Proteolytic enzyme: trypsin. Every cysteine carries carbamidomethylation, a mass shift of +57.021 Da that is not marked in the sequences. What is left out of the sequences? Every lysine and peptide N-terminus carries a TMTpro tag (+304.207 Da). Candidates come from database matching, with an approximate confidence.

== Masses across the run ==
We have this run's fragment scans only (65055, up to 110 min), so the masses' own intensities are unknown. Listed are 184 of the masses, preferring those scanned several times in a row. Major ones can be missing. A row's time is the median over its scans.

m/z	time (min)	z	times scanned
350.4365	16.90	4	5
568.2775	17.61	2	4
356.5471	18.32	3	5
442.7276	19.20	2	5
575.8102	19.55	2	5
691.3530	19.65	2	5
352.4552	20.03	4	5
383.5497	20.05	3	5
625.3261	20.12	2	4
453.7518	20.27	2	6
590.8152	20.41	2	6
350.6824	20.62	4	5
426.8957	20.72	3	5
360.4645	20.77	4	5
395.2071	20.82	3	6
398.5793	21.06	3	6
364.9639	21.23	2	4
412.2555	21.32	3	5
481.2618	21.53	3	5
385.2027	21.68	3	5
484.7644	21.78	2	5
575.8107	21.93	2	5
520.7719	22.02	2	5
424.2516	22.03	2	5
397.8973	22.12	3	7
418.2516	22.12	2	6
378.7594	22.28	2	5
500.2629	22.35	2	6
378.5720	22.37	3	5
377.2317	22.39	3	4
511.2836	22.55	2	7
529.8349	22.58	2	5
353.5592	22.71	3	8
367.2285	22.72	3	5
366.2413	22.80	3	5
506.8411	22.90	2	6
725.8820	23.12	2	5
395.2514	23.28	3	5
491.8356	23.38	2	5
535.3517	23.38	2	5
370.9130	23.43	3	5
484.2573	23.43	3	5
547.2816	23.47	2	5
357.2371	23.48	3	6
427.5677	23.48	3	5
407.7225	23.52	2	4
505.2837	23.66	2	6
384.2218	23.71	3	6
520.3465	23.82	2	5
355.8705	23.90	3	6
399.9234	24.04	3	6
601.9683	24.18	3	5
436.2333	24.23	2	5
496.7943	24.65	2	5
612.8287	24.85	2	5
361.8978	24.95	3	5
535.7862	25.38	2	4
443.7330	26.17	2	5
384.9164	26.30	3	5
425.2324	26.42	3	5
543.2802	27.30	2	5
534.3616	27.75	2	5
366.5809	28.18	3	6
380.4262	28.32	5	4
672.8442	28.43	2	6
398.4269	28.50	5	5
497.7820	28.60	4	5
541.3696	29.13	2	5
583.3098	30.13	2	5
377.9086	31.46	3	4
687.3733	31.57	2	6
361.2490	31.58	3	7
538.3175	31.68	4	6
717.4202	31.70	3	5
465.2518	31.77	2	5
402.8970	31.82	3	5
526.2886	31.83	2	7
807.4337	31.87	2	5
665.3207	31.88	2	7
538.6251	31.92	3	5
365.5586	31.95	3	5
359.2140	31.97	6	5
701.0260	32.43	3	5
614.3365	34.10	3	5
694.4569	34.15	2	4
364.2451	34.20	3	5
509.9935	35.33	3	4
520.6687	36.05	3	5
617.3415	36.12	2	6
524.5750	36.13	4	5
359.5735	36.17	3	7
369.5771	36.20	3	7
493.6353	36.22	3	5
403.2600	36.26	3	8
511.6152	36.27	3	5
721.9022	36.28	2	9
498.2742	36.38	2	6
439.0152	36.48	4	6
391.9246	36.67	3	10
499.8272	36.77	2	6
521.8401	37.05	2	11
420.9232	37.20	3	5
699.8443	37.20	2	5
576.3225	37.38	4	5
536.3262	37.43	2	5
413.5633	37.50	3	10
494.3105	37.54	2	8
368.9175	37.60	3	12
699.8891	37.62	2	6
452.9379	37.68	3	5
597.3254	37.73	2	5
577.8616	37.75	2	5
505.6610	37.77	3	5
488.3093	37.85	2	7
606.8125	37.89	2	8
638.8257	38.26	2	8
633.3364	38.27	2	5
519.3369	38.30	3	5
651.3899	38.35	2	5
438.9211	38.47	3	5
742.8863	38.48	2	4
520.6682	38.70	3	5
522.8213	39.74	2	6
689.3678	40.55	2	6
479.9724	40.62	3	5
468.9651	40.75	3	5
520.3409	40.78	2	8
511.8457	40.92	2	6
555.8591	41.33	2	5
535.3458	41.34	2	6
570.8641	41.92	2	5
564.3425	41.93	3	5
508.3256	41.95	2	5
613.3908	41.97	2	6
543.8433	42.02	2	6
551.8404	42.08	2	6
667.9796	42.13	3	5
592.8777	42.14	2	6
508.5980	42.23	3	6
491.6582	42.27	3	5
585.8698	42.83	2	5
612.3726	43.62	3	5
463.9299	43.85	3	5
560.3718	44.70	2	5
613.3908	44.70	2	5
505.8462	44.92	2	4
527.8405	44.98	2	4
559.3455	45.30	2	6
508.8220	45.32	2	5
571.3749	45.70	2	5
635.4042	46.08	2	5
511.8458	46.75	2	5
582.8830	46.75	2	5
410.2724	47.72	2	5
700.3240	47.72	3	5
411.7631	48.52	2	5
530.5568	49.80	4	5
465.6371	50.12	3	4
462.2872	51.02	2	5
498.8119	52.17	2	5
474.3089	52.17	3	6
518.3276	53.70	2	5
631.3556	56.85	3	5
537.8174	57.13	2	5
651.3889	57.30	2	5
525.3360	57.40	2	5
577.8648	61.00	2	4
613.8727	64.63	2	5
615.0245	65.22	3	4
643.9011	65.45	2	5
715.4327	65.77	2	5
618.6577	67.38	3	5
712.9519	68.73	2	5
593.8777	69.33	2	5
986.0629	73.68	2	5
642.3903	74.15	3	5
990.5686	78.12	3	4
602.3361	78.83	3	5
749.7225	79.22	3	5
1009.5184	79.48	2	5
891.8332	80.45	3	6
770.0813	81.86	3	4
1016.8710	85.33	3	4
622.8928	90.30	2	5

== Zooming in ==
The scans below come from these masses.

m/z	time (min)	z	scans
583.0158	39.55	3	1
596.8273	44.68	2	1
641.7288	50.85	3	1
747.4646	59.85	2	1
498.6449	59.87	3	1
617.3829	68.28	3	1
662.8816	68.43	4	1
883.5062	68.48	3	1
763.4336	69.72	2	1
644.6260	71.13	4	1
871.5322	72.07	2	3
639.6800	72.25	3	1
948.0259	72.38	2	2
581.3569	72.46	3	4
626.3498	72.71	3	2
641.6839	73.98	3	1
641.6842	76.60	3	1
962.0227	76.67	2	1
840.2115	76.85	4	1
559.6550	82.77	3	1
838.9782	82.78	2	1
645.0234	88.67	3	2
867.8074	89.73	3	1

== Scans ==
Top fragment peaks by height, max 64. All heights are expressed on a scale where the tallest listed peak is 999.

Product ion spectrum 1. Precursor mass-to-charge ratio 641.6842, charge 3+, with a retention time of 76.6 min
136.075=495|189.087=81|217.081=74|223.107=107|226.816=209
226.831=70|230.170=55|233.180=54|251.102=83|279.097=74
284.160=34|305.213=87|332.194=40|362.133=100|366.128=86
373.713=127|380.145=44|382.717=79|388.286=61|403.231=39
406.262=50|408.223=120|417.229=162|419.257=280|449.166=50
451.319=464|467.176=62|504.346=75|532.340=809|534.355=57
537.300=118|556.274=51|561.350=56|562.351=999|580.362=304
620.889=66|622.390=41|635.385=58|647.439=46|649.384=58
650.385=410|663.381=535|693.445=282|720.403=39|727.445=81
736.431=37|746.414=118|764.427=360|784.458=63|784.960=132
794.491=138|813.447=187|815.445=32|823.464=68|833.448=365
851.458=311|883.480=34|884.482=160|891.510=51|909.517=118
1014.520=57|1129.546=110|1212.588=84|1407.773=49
Match: NLMTSYDTLT[Formyl]K, probability 90%
Explained peaks: 451.32 (y1); 580.36 (y2); 693.45 (y3); 794.49 (y4); 909.52 (y5); 419.26 (b1); 532.34 (b2); 663.38 (b3); 764.43 (b4); 851.46 (b5); 1014.52 (b6); 1129.55 (b7); 562.35 (y2-H2O); 891.51 (y5-H2O); 746.41 (b4-H2O); 833.45 (b5-H2O); 1212.59 (b8-H2O); 504.35 (a2); 635.39 (a3); 736.43 (a4); 823.46 (a5); 189.09 (int TS); 217.08 (int DT); 223.11 (int SY-CO); 251.10 (int SY); 279.10 (int YD); 362.13 (int YDT-H2O); 366.13 (int SYD); 380.15 (int YDT); 467.18 (int TSYD); 136.08 (immonium Y); 305.21 (intact tag)

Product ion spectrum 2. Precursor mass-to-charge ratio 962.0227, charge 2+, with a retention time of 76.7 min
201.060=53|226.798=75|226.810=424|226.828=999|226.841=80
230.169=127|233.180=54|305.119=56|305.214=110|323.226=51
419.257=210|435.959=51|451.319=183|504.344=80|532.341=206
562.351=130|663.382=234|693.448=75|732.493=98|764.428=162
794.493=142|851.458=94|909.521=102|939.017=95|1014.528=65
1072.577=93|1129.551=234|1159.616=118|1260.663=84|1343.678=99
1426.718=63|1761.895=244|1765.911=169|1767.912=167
The same neutral mass as scan 1, in a different charge state and at about the same time. Shared peaks include that scan's b4, b5, b6, b7, y1, y3, y4 and y5.
Match: NLMTSYDTLT[Formyl]K, probability 90%
Explained peaks: 451.32 (y1); 693.45 (y3); 794.49 (y4); 909.52 (y5); 1072.58 (y6); 1159.62 (y7); 1260.66 (y8); 419.26 (b1); 532.34 (b2); 663.38 (b3); 764.43 (b4); 851.46 (b5); 1014.53 (b6); 1129.55 (b7); 1343.68 (b9); 562.35 (y2-H2O); 504.34 (a2); 305.21 (intact tag)

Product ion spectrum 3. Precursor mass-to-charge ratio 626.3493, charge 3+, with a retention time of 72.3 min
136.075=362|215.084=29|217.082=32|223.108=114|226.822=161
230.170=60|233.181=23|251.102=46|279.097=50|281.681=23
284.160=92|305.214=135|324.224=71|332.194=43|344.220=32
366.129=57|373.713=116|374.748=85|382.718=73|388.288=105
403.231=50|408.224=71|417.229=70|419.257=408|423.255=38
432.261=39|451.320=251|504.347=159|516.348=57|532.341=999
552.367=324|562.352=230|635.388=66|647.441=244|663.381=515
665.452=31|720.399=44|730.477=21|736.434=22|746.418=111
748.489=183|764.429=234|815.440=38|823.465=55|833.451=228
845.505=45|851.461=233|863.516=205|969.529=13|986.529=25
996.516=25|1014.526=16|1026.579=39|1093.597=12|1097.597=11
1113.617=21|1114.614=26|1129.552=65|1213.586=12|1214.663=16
Match: unidentified

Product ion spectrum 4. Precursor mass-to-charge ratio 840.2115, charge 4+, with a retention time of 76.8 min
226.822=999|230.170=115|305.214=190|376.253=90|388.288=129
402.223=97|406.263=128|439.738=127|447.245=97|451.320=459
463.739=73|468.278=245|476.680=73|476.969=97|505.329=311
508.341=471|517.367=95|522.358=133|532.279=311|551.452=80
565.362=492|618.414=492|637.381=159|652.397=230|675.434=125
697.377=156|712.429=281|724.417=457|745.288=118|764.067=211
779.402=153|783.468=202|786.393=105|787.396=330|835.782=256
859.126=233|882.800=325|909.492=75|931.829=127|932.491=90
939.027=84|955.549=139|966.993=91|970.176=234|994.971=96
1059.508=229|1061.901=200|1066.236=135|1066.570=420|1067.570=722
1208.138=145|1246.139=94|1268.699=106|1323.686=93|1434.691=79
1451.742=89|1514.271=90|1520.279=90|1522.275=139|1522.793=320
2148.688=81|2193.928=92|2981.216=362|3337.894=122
Match: YFGDGTGVGLRKDDAELTAAFNK, probability 90%
Explained peaks: 451.32 (y1); 565.36 (y2); 712.43 (y3); 783.47 (y4); 955.55 (y6); 1268.70 (y9); 468.28 (b1); 787.40 (b4); 697.38 (b14^3); 764.07 (b16^3); 859.13 (b19^3); 1323.69 (b20^2); 882.80 (b20^3); 931.83 (b21^3); 305.21 (intact tag)

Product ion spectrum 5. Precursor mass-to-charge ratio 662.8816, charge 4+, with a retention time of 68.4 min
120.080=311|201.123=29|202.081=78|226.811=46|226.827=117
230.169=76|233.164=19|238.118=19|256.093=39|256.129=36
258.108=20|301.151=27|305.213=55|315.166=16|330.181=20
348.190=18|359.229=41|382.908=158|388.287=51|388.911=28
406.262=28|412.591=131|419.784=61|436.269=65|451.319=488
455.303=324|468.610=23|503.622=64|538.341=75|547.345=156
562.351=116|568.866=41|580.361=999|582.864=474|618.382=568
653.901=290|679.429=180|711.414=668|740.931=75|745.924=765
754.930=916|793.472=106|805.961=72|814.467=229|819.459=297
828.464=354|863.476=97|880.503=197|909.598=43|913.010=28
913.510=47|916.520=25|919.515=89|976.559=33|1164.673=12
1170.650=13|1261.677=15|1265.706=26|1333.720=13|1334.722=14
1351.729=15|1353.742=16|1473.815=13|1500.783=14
Match: TKAPSAAADSFISNVEK, probability 99%
Explained peaks: 451.32 (y1); 580.36 (y2); 679.43 (y3); 793.47 (y4); 880.50 (y5); 406.26 (b1); 419.78 (b2^2); 909.60 (b3); 455.30 (b3^2); 547.35 (b5^2); 582.86 (b6^2); 618.38 (b7^2); 653.90 (b8^2); 711.41 (b9^2); 754.93 (b10^2); 828.46 (b11^2); 562.35 (y2-H2O); 863.48 (y5-NH3); 976.56 (y6-NH3); 538.34 (b5-H2O^2); 745.92 (b10-H2O^2); 819.46 (b11-H2O^2); 919.52 (b13-H2O^2); 201.12 (int IS); 202.08 (int SN); 238.12 (int APS-H2O); 256.13 (int APS); 258.11 (int AAD); 301.15 (int SNV); 315.17 (int ISN); 330.18 (int SFI-H2O); 348.19 (int SFI); 120.08 (immonium F); 305.21 (intact tag)

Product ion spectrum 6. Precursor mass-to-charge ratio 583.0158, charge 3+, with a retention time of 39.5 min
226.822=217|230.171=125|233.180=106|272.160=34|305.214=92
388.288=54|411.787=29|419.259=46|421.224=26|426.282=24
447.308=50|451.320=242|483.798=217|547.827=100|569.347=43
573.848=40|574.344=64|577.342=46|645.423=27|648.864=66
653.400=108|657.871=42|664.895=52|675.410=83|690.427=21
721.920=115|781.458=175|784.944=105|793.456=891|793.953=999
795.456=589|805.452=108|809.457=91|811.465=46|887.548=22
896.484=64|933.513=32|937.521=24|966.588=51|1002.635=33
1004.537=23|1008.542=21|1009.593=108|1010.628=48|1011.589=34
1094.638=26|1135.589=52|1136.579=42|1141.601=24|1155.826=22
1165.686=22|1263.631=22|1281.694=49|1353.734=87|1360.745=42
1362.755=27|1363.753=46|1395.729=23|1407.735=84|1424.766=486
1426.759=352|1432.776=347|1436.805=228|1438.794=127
Match: NKDQAMK, probability 99%
Explained peaks: 451.32 (y1); 653.40 (y3); 781.46 (y4); 896.48 (y5); 664.90 (y6^2); 419.26 (b1); 426.28 (b2^2); 966.59 (b3); 483.80 (b3^2); 1094.64 (b4); 547.83 (b4^2); 1165.69 (b5); 648.86 (b6^2); 574.34 (b5-H2O^2); 577.34 (parent-NH3^3); 305.21 (intact tag)

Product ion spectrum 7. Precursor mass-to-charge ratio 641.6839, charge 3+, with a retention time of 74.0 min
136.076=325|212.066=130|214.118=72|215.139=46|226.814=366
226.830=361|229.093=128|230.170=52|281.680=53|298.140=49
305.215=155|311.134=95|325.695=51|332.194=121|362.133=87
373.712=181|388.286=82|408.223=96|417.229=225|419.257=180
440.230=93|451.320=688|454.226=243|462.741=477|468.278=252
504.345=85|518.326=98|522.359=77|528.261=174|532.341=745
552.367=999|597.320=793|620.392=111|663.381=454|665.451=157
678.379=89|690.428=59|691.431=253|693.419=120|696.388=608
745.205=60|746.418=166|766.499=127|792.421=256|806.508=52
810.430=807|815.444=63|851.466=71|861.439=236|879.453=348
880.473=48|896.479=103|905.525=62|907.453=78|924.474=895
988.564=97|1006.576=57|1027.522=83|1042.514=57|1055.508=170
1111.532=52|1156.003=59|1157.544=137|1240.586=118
Match: NLMT[Formyl]SYDTLTK, probability 50% or NLMTS[Formyl]YDTLTK, probability 40%
These differ only in where the modification sits.
Explained peaks, assuming the first: 451.32 (y1); 552.37 (y2); 665.45 (y3); 766.50 (y4); 419.26 (b1); 532.34 (b2); 663.38 (b3); 792.42 (b4); 879.45 (b5); 1042.51 (b6); 1157.54 (b7); 861.44 (b5-H2O); 1240.59 (b8-H2O); 504.35 (a2); 851.47 (a5); 136.08 (immonium Y); 305.22 (intact tag)

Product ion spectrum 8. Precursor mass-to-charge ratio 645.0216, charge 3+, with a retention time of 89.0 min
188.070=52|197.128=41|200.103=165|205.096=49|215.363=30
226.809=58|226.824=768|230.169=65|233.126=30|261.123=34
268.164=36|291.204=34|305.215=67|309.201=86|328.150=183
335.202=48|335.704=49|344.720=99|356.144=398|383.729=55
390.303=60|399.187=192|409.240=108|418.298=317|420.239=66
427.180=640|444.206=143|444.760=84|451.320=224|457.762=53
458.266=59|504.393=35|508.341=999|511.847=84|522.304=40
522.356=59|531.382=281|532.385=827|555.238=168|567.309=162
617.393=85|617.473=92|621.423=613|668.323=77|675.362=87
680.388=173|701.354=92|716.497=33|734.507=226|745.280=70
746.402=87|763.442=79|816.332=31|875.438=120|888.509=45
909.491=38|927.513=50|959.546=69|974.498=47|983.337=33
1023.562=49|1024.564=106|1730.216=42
Match: ALQAEAAVEAVAQAMR, probability 90%
Explained peaks: 675.36 (y6); 746.40 (y7); 875.44 (y8); 974.50 (y9); 617.39 (b3); 888.51 (b6); 959.55 (b7); 305.22 (intact tag)

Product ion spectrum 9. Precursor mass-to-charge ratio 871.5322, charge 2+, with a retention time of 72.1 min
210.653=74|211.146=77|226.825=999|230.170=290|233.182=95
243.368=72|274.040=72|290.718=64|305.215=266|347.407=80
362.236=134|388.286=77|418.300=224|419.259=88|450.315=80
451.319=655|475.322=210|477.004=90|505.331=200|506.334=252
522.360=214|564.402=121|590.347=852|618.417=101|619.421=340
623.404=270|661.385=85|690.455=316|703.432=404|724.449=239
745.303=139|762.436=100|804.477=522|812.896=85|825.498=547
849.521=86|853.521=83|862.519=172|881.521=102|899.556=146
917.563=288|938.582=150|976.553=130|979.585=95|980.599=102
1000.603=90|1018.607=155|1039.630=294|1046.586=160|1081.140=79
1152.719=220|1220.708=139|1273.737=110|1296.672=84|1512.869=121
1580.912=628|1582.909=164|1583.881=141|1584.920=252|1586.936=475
Match: GLDITITTTAK, probability 99%
Explained peaks: 451.32 (y1); 522.36 (y2); 623.40 (y3); 724.45 (y4); 825.50 (y5); 938.58 (y6); 1039.63 (y7); 1152.72 (y8); 362.24 (b1); 475.32 (b2); 590.35 (b3); 703.43 (b4); 804.48 (b5); 917.56 (b6); 1018.61 (b7); 1220.71 (b9); 505.33 (y2-NH3); 899.56 (b6-H2O); 1000.60 (b7-H2O); 1273.74 (b10-H2O); 862.52 (parent-H2O^2); 305.22 (intact tag)

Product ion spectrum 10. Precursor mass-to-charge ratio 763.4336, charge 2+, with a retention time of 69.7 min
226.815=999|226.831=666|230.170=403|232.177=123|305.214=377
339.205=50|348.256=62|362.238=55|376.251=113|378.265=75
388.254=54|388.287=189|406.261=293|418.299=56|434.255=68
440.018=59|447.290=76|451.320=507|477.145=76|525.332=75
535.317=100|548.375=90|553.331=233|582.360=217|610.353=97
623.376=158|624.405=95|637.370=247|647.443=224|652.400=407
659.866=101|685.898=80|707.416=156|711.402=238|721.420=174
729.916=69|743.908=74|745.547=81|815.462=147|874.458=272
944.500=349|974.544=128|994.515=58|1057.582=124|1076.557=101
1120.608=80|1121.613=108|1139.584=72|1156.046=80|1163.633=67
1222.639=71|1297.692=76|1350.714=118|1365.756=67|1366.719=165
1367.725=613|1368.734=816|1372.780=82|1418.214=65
Match: TFVYEMK, probability 99%
Explained peaks: 451.32 (y1); 582.36 (y2); 711.40 (y3); 874.46 (y4); 1120.61 (y6); 406.26 (b1); 553.33 (b2); 652.40 (b3); 815.46 (b4); 944.50 (b5); 535.32 (b2-H2O); 378.27 (a1); 525.33 (a2); 624.41 (a3); 305.21 (intact tag); 1121.61 (y6+i)

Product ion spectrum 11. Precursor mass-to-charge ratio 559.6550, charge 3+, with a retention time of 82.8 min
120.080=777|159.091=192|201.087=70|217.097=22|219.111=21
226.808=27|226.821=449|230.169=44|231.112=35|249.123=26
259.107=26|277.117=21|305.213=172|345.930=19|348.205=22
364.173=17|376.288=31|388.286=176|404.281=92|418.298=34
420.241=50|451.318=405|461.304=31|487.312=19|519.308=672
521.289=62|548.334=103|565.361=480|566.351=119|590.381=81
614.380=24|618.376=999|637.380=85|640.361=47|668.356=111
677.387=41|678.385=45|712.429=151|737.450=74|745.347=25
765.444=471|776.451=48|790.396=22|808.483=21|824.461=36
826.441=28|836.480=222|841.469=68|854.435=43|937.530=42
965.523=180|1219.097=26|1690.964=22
Match: VDVFAEFNK, probability 99%
Explained peaks: 451.32 (y1); 565.36 (y2); 712.43 (y3); 841.47 (y4); 404.28 (b1); 519.31 (b2); 618.38 (b3); 765.44 (b4); 836.48 (b5); 965.52 (b6); 548.33 (y2-NH3); 348.21 (y3-NH3^2); 521.29 (y6-H2O^2); 376.29 (a1); 590.38 (a3); 737.45 (a4); 808.48 (a5); 937.53 (a6); 201.09 (int AE); 219.11 (int FA); 249.12 (int EF-CO); 259.11 (int EF-H2O); 277.12 (int EF); 120.08 (immonium F); 305.21 (intact tag)

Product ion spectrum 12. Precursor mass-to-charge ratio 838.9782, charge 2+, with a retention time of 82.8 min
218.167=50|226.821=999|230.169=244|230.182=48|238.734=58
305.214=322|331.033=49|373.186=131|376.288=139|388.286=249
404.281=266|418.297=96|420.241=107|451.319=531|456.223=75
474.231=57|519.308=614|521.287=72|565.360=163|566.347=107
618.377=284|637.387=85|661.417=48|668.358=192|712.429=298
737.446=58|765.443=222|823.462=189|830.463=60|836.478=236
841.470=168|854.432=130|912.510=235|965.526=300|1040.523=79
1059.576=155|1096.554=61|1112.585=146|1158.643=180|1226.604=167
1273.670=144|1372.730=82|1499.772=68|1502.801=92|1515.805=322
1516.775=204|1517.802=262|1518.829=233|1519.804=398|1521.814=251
Same neutral mass as scan 11, in a different charge state and at about the same time. The peaks in common include that scan's b3, b4, b5, b6, y1, y2, y3 and y4.
Match: VDVFAEFNK, probability 99%
Explained peaks: 451.32 (y1); 565.36 (y2); 712.43 (y3); 841.47 (y4); 912.51 (y5); 1059.58 (y6); 1158.64 (y7); 1273.67 (y8); 404.28 (b1); 519.31 (b2); 618.38 (b3); 765.44 (b4); 836.48 (b5); 965.53 (b6); 1112.59 (b7); 823.46 (y4-H2O); 521.29 (y6-H2O^2); 376.29 (a1); 737.45 (a4); 830.46 (parent-NH3^2); 305.21 (intact tag)

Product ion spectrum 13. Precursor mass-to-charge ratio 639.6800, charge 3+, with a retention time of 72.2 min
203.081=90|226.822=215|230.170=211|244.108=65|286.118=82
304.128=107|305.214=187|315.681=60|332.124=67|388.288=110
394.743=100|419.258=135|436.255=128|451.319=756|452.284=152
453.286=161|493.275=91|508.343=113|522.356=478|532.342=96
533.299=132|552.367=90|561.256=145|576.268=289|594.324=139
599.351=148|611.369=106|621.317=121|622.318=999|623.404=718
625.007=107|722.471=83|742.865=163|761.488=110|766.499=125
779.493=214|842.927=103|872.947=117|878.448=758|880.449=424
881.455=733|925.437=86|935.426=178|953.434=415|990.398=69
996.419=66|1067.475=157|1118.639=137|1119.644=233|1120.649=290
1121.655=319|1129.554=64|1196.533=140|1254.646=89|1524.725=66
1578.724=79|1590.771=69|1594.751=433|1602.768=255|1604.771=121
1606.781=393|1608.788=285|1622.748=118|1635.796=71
Match: NLMTSYDTLTK + a sodium ion in place of a proton (+21.982 Da) (site open), probability 40% or something else, probability 60%
Explained peaks: 451.32 (y1); 552.37 (y2); 766.50 (y4); 1254.65 (y8); 419.26 (b1); 532.34 (b2); 305.21 (intact tag)

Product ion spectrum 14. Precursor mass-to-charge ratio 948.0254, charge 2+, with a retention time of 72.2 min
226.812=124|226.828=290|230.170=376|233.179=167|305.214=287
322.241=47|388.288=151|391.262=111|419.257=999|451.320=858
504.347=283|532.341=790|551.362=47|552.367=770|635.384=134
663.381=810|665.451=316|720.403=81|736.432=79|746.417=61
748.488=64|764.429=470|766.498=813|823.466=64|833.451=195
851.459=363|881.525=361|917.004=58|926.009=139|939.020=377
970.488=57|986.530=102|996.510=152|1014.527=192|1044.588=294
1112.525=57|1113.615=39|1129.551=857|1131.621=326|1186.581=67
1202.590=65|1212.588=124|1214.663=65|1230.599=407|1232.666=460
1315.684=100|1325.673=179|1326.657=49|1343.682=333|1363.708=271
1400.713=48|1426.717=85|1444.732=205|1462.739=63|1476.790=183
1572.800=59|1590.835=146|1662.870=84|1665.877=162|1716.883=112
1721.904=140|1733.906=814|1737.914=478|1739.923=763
Against scan 1, the neutral mass is about 27.99 Da lighter. Recurring here: scan 1's b1, b2, b3, b4, b5, b6, b7 and y1. Moved by the same mass: that scan's y2 to 552.37, y3 to 665.45, y4 to 766.50, y5 to 881.53.
Match: NLMTSYDTLTK, probability 99%
Explained peaks: 451.32 (y1); 552.37 (y2); 665.45 (y3); 766.50 (y4); 881.53 (y5); 1044.59 (y6); 1131.62 (y7); 1232.67 (y8); 1363.71 (y9); 1476.79 (y10); 419.26 (b1); 532.34 (b2); 663.38 (b3); 764.43 (b4); 851.46 (b5); 1014.53 (b6); 1129.55 (b7); 1230.60 (b8); 1343.68 (b9); 1444.73 (b10); 748.49 (y4-H2O); 1113.62 (y7-H2O); 1214.66 (y8-H2O); 746.42 (b4-H2O); 833.45 (b5-H2O); 996.51 (b6-H2O); 1112.53 (b7-NH3); 1212.59 (b8-H2O); 1325.67 (b9-H2O); 1326.66 (b9-NH3); 1426.72 (b10-H2O); 391.26 (a1); 504.35 (a2); 635.38 (a3); 736.43 (a4); 823.47 (a5); 986.53 (a6); 1315.68 (a9); 939.02 (parent-H2O^2); 305.21 (intact tag)

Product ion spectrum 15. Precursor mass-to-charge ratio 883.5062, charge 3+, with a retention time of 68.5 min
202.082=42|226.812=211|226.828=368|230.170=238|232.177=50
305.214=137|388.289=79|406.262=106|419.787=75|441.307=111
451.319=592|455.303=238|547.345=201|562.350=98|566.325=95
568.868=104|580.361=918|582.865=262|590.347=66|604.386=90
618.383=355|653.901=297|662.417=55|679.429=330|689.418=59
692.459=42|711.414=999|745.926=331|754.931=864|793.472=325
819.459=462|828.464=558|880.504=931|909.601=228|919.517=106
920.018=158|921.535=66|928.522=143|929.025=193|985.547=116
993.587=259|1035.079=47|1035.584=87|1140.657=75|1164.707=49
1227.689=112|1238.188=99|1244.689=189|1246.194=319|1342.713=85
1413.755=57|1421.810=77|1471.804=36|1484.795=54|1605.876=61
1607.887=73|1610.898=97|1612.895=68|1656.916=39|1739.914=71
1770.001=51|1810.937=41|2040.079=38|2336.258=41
The same neutral mass as scan 5, in a different charge state and at about the same time. Shared peaks include scan 5's b9^2, b10^2, b11^2, y1, y2, y3, y4 and y5.
Match: TKAPSAAADSFISNVEK, probability 99%
Explained peaks: 451.32 (y1); 580.36 (y2); 679.43 (y3); 793.47 (y4); 880.50 (y5); 993.59 (y6); 1140.66 (y7); 1227.69 (y8); 1342.71 (y9); 1413.76 (y10); 1484.80 (y11); 1739.91 (y14); 1810.94 (y15); 406.26 (b1); 419.79 (b2^2); 909.60 (b3); 455.30 (b3^2); 547.35 (b5^2); 582.87 (b6^2); 618.38 (b7^2); 653.90 (b8^2); 1421.81 (b9); 711.41 (b9^2); 754.93 (b10^2); 828.46 (b11^2); 928.52 (b13^2); 985.55 (b14^2); 1035.08 (b15^2); 562.35 (y2-H2O); 745.93 (b10-H2O^2); 819.46 (b11-H2O^2); 919.52 (b13-H2O^2); 202.08 (int SN); 305.21 (intact tag); 920.02 (b13-H2O^2+i); 929.03 (b13^2+i); 1035.58 (b15^2+i)

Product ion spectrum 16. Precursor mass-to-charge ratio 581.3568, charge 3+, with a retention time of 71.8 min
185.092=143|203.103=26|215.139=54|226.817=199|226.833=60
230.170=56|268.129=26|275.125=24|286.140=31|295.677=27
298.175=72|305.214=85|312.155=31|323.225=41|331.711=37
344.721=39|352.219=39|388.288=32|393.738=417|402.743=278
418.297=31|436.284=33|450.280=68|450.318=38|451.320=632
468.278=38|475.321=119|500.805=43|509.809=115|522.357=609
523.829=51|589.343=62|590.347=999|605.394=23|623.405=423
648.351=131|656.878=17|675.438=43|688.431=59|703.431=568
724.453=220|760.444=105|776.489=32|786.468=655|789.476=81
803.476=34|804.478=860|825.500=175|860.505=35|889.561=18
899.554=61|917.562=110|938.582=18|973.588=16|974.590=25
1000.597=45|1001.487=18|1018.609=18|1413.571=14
The same neutral mass as scan 9, in a different charge state and at about the same time. Shared peaks include that scan's b6, b7, y1, y2, y3, y4, y5 and y6.
Match: GLDITITTTAK, probability 99%
Explained peaks: 451.32 (y1); 522.36 (y2); 623.41 (y3); 724.45 (y4); 825.50 (y5); 938.58 (y6); 475.32 (b2); 590.35 (b3); 703.43 (b4); 804.48 (b5); 917.56 (b6); 1018.61 (b7); 605.39 (y3-H2O); 786.47 (b5-H2O); 899.55 (b6-H2O); 1000.60 (b7-H2O); 675.44 (a4); 776.49 (a5); 185.09 (int TT-H2O); 203.10 (int TT); 215.14 (int IT); 305.21 (intact tag)

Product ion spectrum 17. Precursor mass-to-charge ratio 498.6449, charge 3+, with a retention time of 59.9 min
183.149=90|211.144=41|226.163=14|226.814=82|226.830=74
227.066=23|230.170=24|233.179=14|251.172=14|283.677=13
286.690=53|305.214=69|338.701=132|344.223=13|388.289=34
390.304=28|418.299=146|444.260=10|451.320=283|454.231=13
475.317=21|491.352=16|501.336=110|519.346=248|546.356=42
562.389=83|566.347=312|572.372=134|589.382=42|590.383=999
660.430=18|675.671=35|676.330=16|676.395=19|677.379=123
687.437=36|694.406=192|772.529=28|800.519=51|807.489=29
Match: LTAPIQDK, probability 99%
Explained peaks: 451.32 (y1); 226.16 (y1^2); 566.35 (y2); 283.68 (y2^2); 694.41 (y3); 807.49 (y4); 418.30 (b1); 519.35 (b2); 590.38 (b3); 687.44 (b4); 800.52 (b5); 676.40 (y3-H2O); 677.38 (y3-NH3); 338.70 (y3-H2O^2); 444.26 (y5-NH3^2); 501.34 (b2-H2O); 572.37 (b3-H2O); 390.30 (a1); 491.35 (a2); 562.39 (a3); 772.53 (a5); 183.15 (int PI-CO); 211.14 (int PI); 454.23 (int PIQD); 305.21 (intact tag)

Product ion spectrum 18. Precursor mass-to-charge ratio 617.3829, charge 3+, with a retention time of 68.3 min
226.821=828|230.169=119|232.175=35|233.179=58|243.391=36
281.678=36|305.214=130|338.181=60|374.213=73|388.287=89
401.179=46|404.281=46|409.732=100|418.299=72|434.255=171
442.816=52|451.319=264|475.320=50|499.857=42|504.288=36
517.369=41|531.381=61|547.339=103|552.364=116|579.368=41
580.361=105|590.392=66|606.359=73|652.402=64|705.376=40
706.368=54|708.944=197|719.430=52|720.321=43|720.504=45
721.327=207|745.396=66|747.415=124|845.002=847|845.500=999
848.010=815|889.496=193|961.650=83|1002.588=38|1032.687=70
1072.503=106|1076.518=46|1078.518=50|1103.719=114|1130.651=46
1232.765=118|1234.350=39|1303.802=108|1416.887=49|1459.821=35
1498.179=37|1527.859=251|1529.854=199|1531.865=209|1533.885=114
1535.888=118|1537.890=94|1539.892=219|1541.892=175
Match: ELAEAAIQLKR, probability 99%
Explained peaks: 720.50 (y3); 961.65 (y5); 1032.69 (y6); 1103.72 (y7); 552.36 (y7^2); 1232.77 (y8); 1303.80 (y9); 652.40 (y9^2); 1416.89 (y10); 708.94 (y10^2); 434.26 (b1); 547.34 (b2); 747.42 (b4); 889.50 (b6); 1002.59 (b7); 1130.65 (b8); 590.39 (a3); 719.43 (a4); 305.21 (intact tag)

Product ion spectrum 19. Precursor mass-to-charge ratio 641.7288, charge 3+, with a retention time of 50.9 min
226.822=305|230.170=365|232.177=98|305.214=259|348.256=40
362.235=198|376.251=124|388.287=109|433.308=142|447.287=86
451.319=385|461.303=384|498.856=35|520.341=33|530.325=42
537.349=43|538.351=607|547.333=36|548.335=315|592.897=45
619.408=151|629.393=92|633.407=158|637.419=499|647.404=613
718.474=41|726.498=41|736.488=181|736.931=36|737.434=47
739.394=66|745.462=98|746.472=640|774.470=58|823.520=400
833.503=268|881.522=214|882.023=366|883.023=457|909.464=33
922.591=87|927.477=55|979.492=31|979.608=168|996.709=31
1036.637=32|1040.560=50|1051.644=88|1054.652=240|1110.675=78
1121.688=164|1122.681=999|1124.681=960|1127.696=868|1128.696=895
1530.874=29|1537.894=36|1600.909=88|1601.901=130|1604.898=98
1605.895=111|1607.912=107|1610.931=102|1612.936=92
Match: AAYESTIKK, probability 90%
Explained peaks: 451.32 (y1); 996.71 (y3); 498.86 (y3^2); 592.90 (y5^2); 774.47 (y8^2); 376.25 (b1); 447.29 (b2); 739.39 (b4); 927.48 (b6); 1040.56 (b7); 736.93 (b8^2); 433.31 (y1-H2O); 909.46 (b6-H2O); 348.26 (a1); 305.21 (intact tag); 737.43 (b8^2+i)
Likely also present: GVSVVSK, 2+, precursor 642.41. Ions: 461.30 (b2); 538.35 (y2); 548.34 (b3); 637.42 (y3); 647.40 (b4); 736.49 (y4); 746.47 (b5); 823.52 (y5); 833.50 (b6); 922.59 (y6)

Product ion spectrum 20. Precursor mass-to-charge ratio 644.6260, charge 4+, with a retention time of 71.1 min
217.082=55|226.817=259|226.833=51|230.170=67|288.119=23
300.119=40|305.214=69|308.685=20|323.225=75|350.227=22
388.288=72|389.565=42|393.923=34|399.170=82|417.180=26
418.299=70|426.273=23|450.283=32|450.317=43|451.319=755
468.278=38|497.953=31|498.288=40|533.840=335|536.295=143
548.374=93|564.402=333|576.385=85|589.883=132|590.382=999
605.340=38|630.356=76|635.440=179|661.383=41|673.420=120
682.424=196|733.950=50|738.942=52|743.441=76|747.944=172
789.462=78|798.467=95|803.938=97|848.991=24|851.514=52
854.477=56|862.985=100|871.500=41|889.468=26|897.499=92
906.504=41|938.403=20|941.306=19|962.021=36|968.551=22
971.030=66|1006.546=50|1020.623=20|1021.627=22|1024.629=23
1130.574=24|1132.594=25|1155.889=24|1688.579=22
Match: LSEKLPSMTESEAIK, probability 99%
Explained peaks: 451.32 (y1); 564.40 (y2); 635.44 (y3); 851.51 (y5); 418.30 (b1); 533.84 (b4^2); 590.38 (b5^2); 682.42 (b7^2); 747.94 (b8^2); 798.47 (b9^2); 862.99 (b10^2); 906.50 (b11^2); 971.03 (b12^2); 1006.55 (b13^2); 673.42 (b7-H2O^2); 738.94 (b8-H2O^2); 789.46 (b9-H2O^2); 854.48 (b10-NH3^2); 897.50 (b11-H2O^2); 962.02 (b12-H2O^2); 217.08 (int SE); 288.12 (int SEA); 417.18 (int PSMT); 305.21 (intact tag)

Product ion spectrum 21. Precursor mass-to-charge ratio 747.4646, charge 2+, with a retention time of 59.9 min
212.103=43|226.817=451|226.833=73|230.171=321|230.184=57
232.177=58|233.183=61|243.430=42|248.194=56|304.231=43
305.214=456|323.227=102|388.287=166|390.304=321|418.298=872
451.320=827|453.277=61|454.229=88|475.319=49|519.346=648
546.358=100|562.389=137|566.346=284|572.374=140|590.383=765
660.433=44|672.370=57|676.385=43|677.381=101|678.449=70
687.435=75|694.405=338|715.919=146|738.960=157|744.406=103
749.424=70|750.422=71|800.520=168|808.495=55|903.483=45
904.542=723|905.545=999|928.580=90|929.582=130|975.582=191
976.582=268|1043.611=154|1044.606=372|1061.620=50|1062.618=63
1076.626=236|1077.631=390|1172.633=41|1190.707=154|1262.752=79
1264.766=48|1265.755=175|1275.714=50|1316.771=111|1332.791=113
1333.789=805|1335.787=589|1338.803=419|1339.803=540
The same neutral mass as scan 17, in a different charge state and at about the same time. Shared peaks include that scan's b1, b2, b3, b4, b5, y1, y2 and y3.
Match: LTAPIQDK, probability 99%
Explained peaks: 451.32 (y1); 566.35 (y2); 694.41 (y3); 904.54 (y5); 975.58 (y6); 1076.63 (y7); 418.30 (b1); 519.35 (b2); 590.38 (b3); 687.44 (b4); 800.52 (b5); 928.58 (b6); 1043.61 (b7); 677.38 (y3-NH3); 572.37 (b3-H2O); 390.30 (a1); 562.39 (a3); 454.23 (int PIQD); 305.21 (intact tag)

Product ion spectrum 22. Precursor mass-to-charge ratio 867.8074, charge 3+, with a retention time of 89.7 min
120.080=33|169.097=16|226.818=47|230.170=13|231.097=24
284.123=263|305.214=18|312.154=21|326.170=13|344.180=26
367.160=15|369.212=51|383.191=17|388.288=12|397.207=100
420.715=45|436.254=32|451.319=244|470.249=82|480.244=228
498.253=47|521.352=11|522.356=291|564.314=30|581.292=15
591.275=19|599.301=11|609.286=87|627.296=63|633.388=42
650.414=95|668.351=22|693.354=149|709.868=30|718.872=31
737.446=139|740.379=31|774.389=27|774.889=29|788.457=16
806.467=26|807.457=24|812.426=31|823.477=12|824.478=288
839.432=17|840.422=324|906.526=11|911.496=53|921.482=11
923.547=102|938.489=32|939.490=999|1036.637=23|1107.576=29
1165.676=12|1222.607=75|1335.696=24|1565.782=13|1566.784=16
Match: MGAEFVPADLTELVSSQAK, probability 99%
Explained peaks: 451.32 (y1); 522.36 (y2); 650.41 (y3); 737.45 (y4); 824.48 (y5); 923.55 (y6); 1036.64 (y7); 1165.68 (y8); 436.25 (b1); 564.31 (b3); 693.35 (b4); 840.42 (b5); 939.49 (b6); 1107.58 (b8); 1222.61 (b9); 1335.70 (b10); 1565.78 (b12); 633.39 (y3-NH3); 806.47 (y5-H2O); 807.46 (y5-NH3); 906.53 (y6-NH3); 921.48 (b6-H2O); 812.43 (a5); 911.50 (a6); 169.10 (int PA); 231.10 (int TE); 284.12 (int PAD); 326.17 (int LTE-H2O); 344.18 (int LTE); 383.19 (int VPAD); 397.21 (int PADL); 498.25 (int PADLT); 627.30 (int PADLTE); 120.08 (immonium F); 305.21 (intact tag); 1566.78 (b12+i)

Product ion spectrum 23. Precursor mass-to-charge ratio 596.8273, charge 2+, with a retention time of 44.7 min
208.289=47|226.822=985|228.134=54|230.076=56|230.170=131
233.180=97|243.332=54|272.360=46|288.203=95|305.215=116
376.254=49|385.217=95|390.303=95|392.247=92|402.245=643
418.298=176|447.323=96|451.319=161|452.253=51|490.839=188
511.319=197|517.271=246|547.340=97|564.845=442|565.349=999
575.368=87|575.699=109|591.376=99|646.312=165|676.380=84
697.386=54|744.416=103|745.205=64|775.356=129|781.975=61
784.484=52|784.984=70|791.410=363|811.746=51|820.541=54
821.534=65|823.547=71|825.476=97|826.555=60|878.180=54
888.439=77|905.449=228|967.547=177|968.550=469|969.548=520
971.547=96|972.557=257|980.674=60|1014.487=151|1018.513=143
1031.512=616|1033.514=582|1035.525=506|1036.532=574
Match: IEEDNLR, probability 99%
Explained peaks: 288.20 (y2); 402.25 (y3); 517.27 (y4); 646.31 (y5); 775.36 (y6); 418.30 (b1); 547.34 (b2); 676.38 (b3); 791.41 (b4); 905.45 (b5); 385.22 (y3-NH3); 390.30 (a1); 305.22 (intact tag)

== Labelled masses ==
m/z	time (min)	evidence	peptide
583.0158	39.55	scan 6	NKDQAMK
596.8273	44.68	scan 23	IEEDNLR
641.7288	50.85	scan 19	AAYESTIKK
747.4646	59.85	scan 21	LTAPIQDK
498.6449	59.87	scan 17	LTAPIQDK
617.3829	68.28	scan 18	ELAEAAIQLKR
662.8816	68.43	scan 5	TKAPSAAADSFISNVEK
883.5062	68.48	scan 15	TKAPSAAADSFISNVEK
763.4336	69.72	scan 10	TFVYEMK
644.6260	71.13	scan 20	LSEKLPSMTESEAIK
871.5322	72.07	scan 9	GLDITITTTAK
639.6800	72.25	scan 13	NLMTSYDTLTK and a sodium ion in place of a proton (+21.982 Da), position not fixed by the fragments (only a guess)
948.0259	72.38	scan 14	NLMTSYDTLTK
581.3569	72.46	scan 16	GLDITITTTAK
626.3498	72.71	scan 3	unassigned
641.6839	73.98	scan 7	NLMT[Formyl]SYDTLTK (site uncertain)
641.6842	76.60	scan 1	NLMTSYDTLT[Formyl]K
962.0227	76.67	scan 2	NLMTSYDTLT[Formyl]K
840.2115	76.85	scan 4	YFGDGTGVGLRKDDAELTAAFNK
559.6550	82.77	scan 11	VDVFAEFNK
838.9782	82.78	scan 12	VDVFAEFNK
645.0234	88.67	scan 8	ALQAEAAVEAVAQAMR
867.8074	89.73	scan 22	MGAEFVPADLTELVSSQAK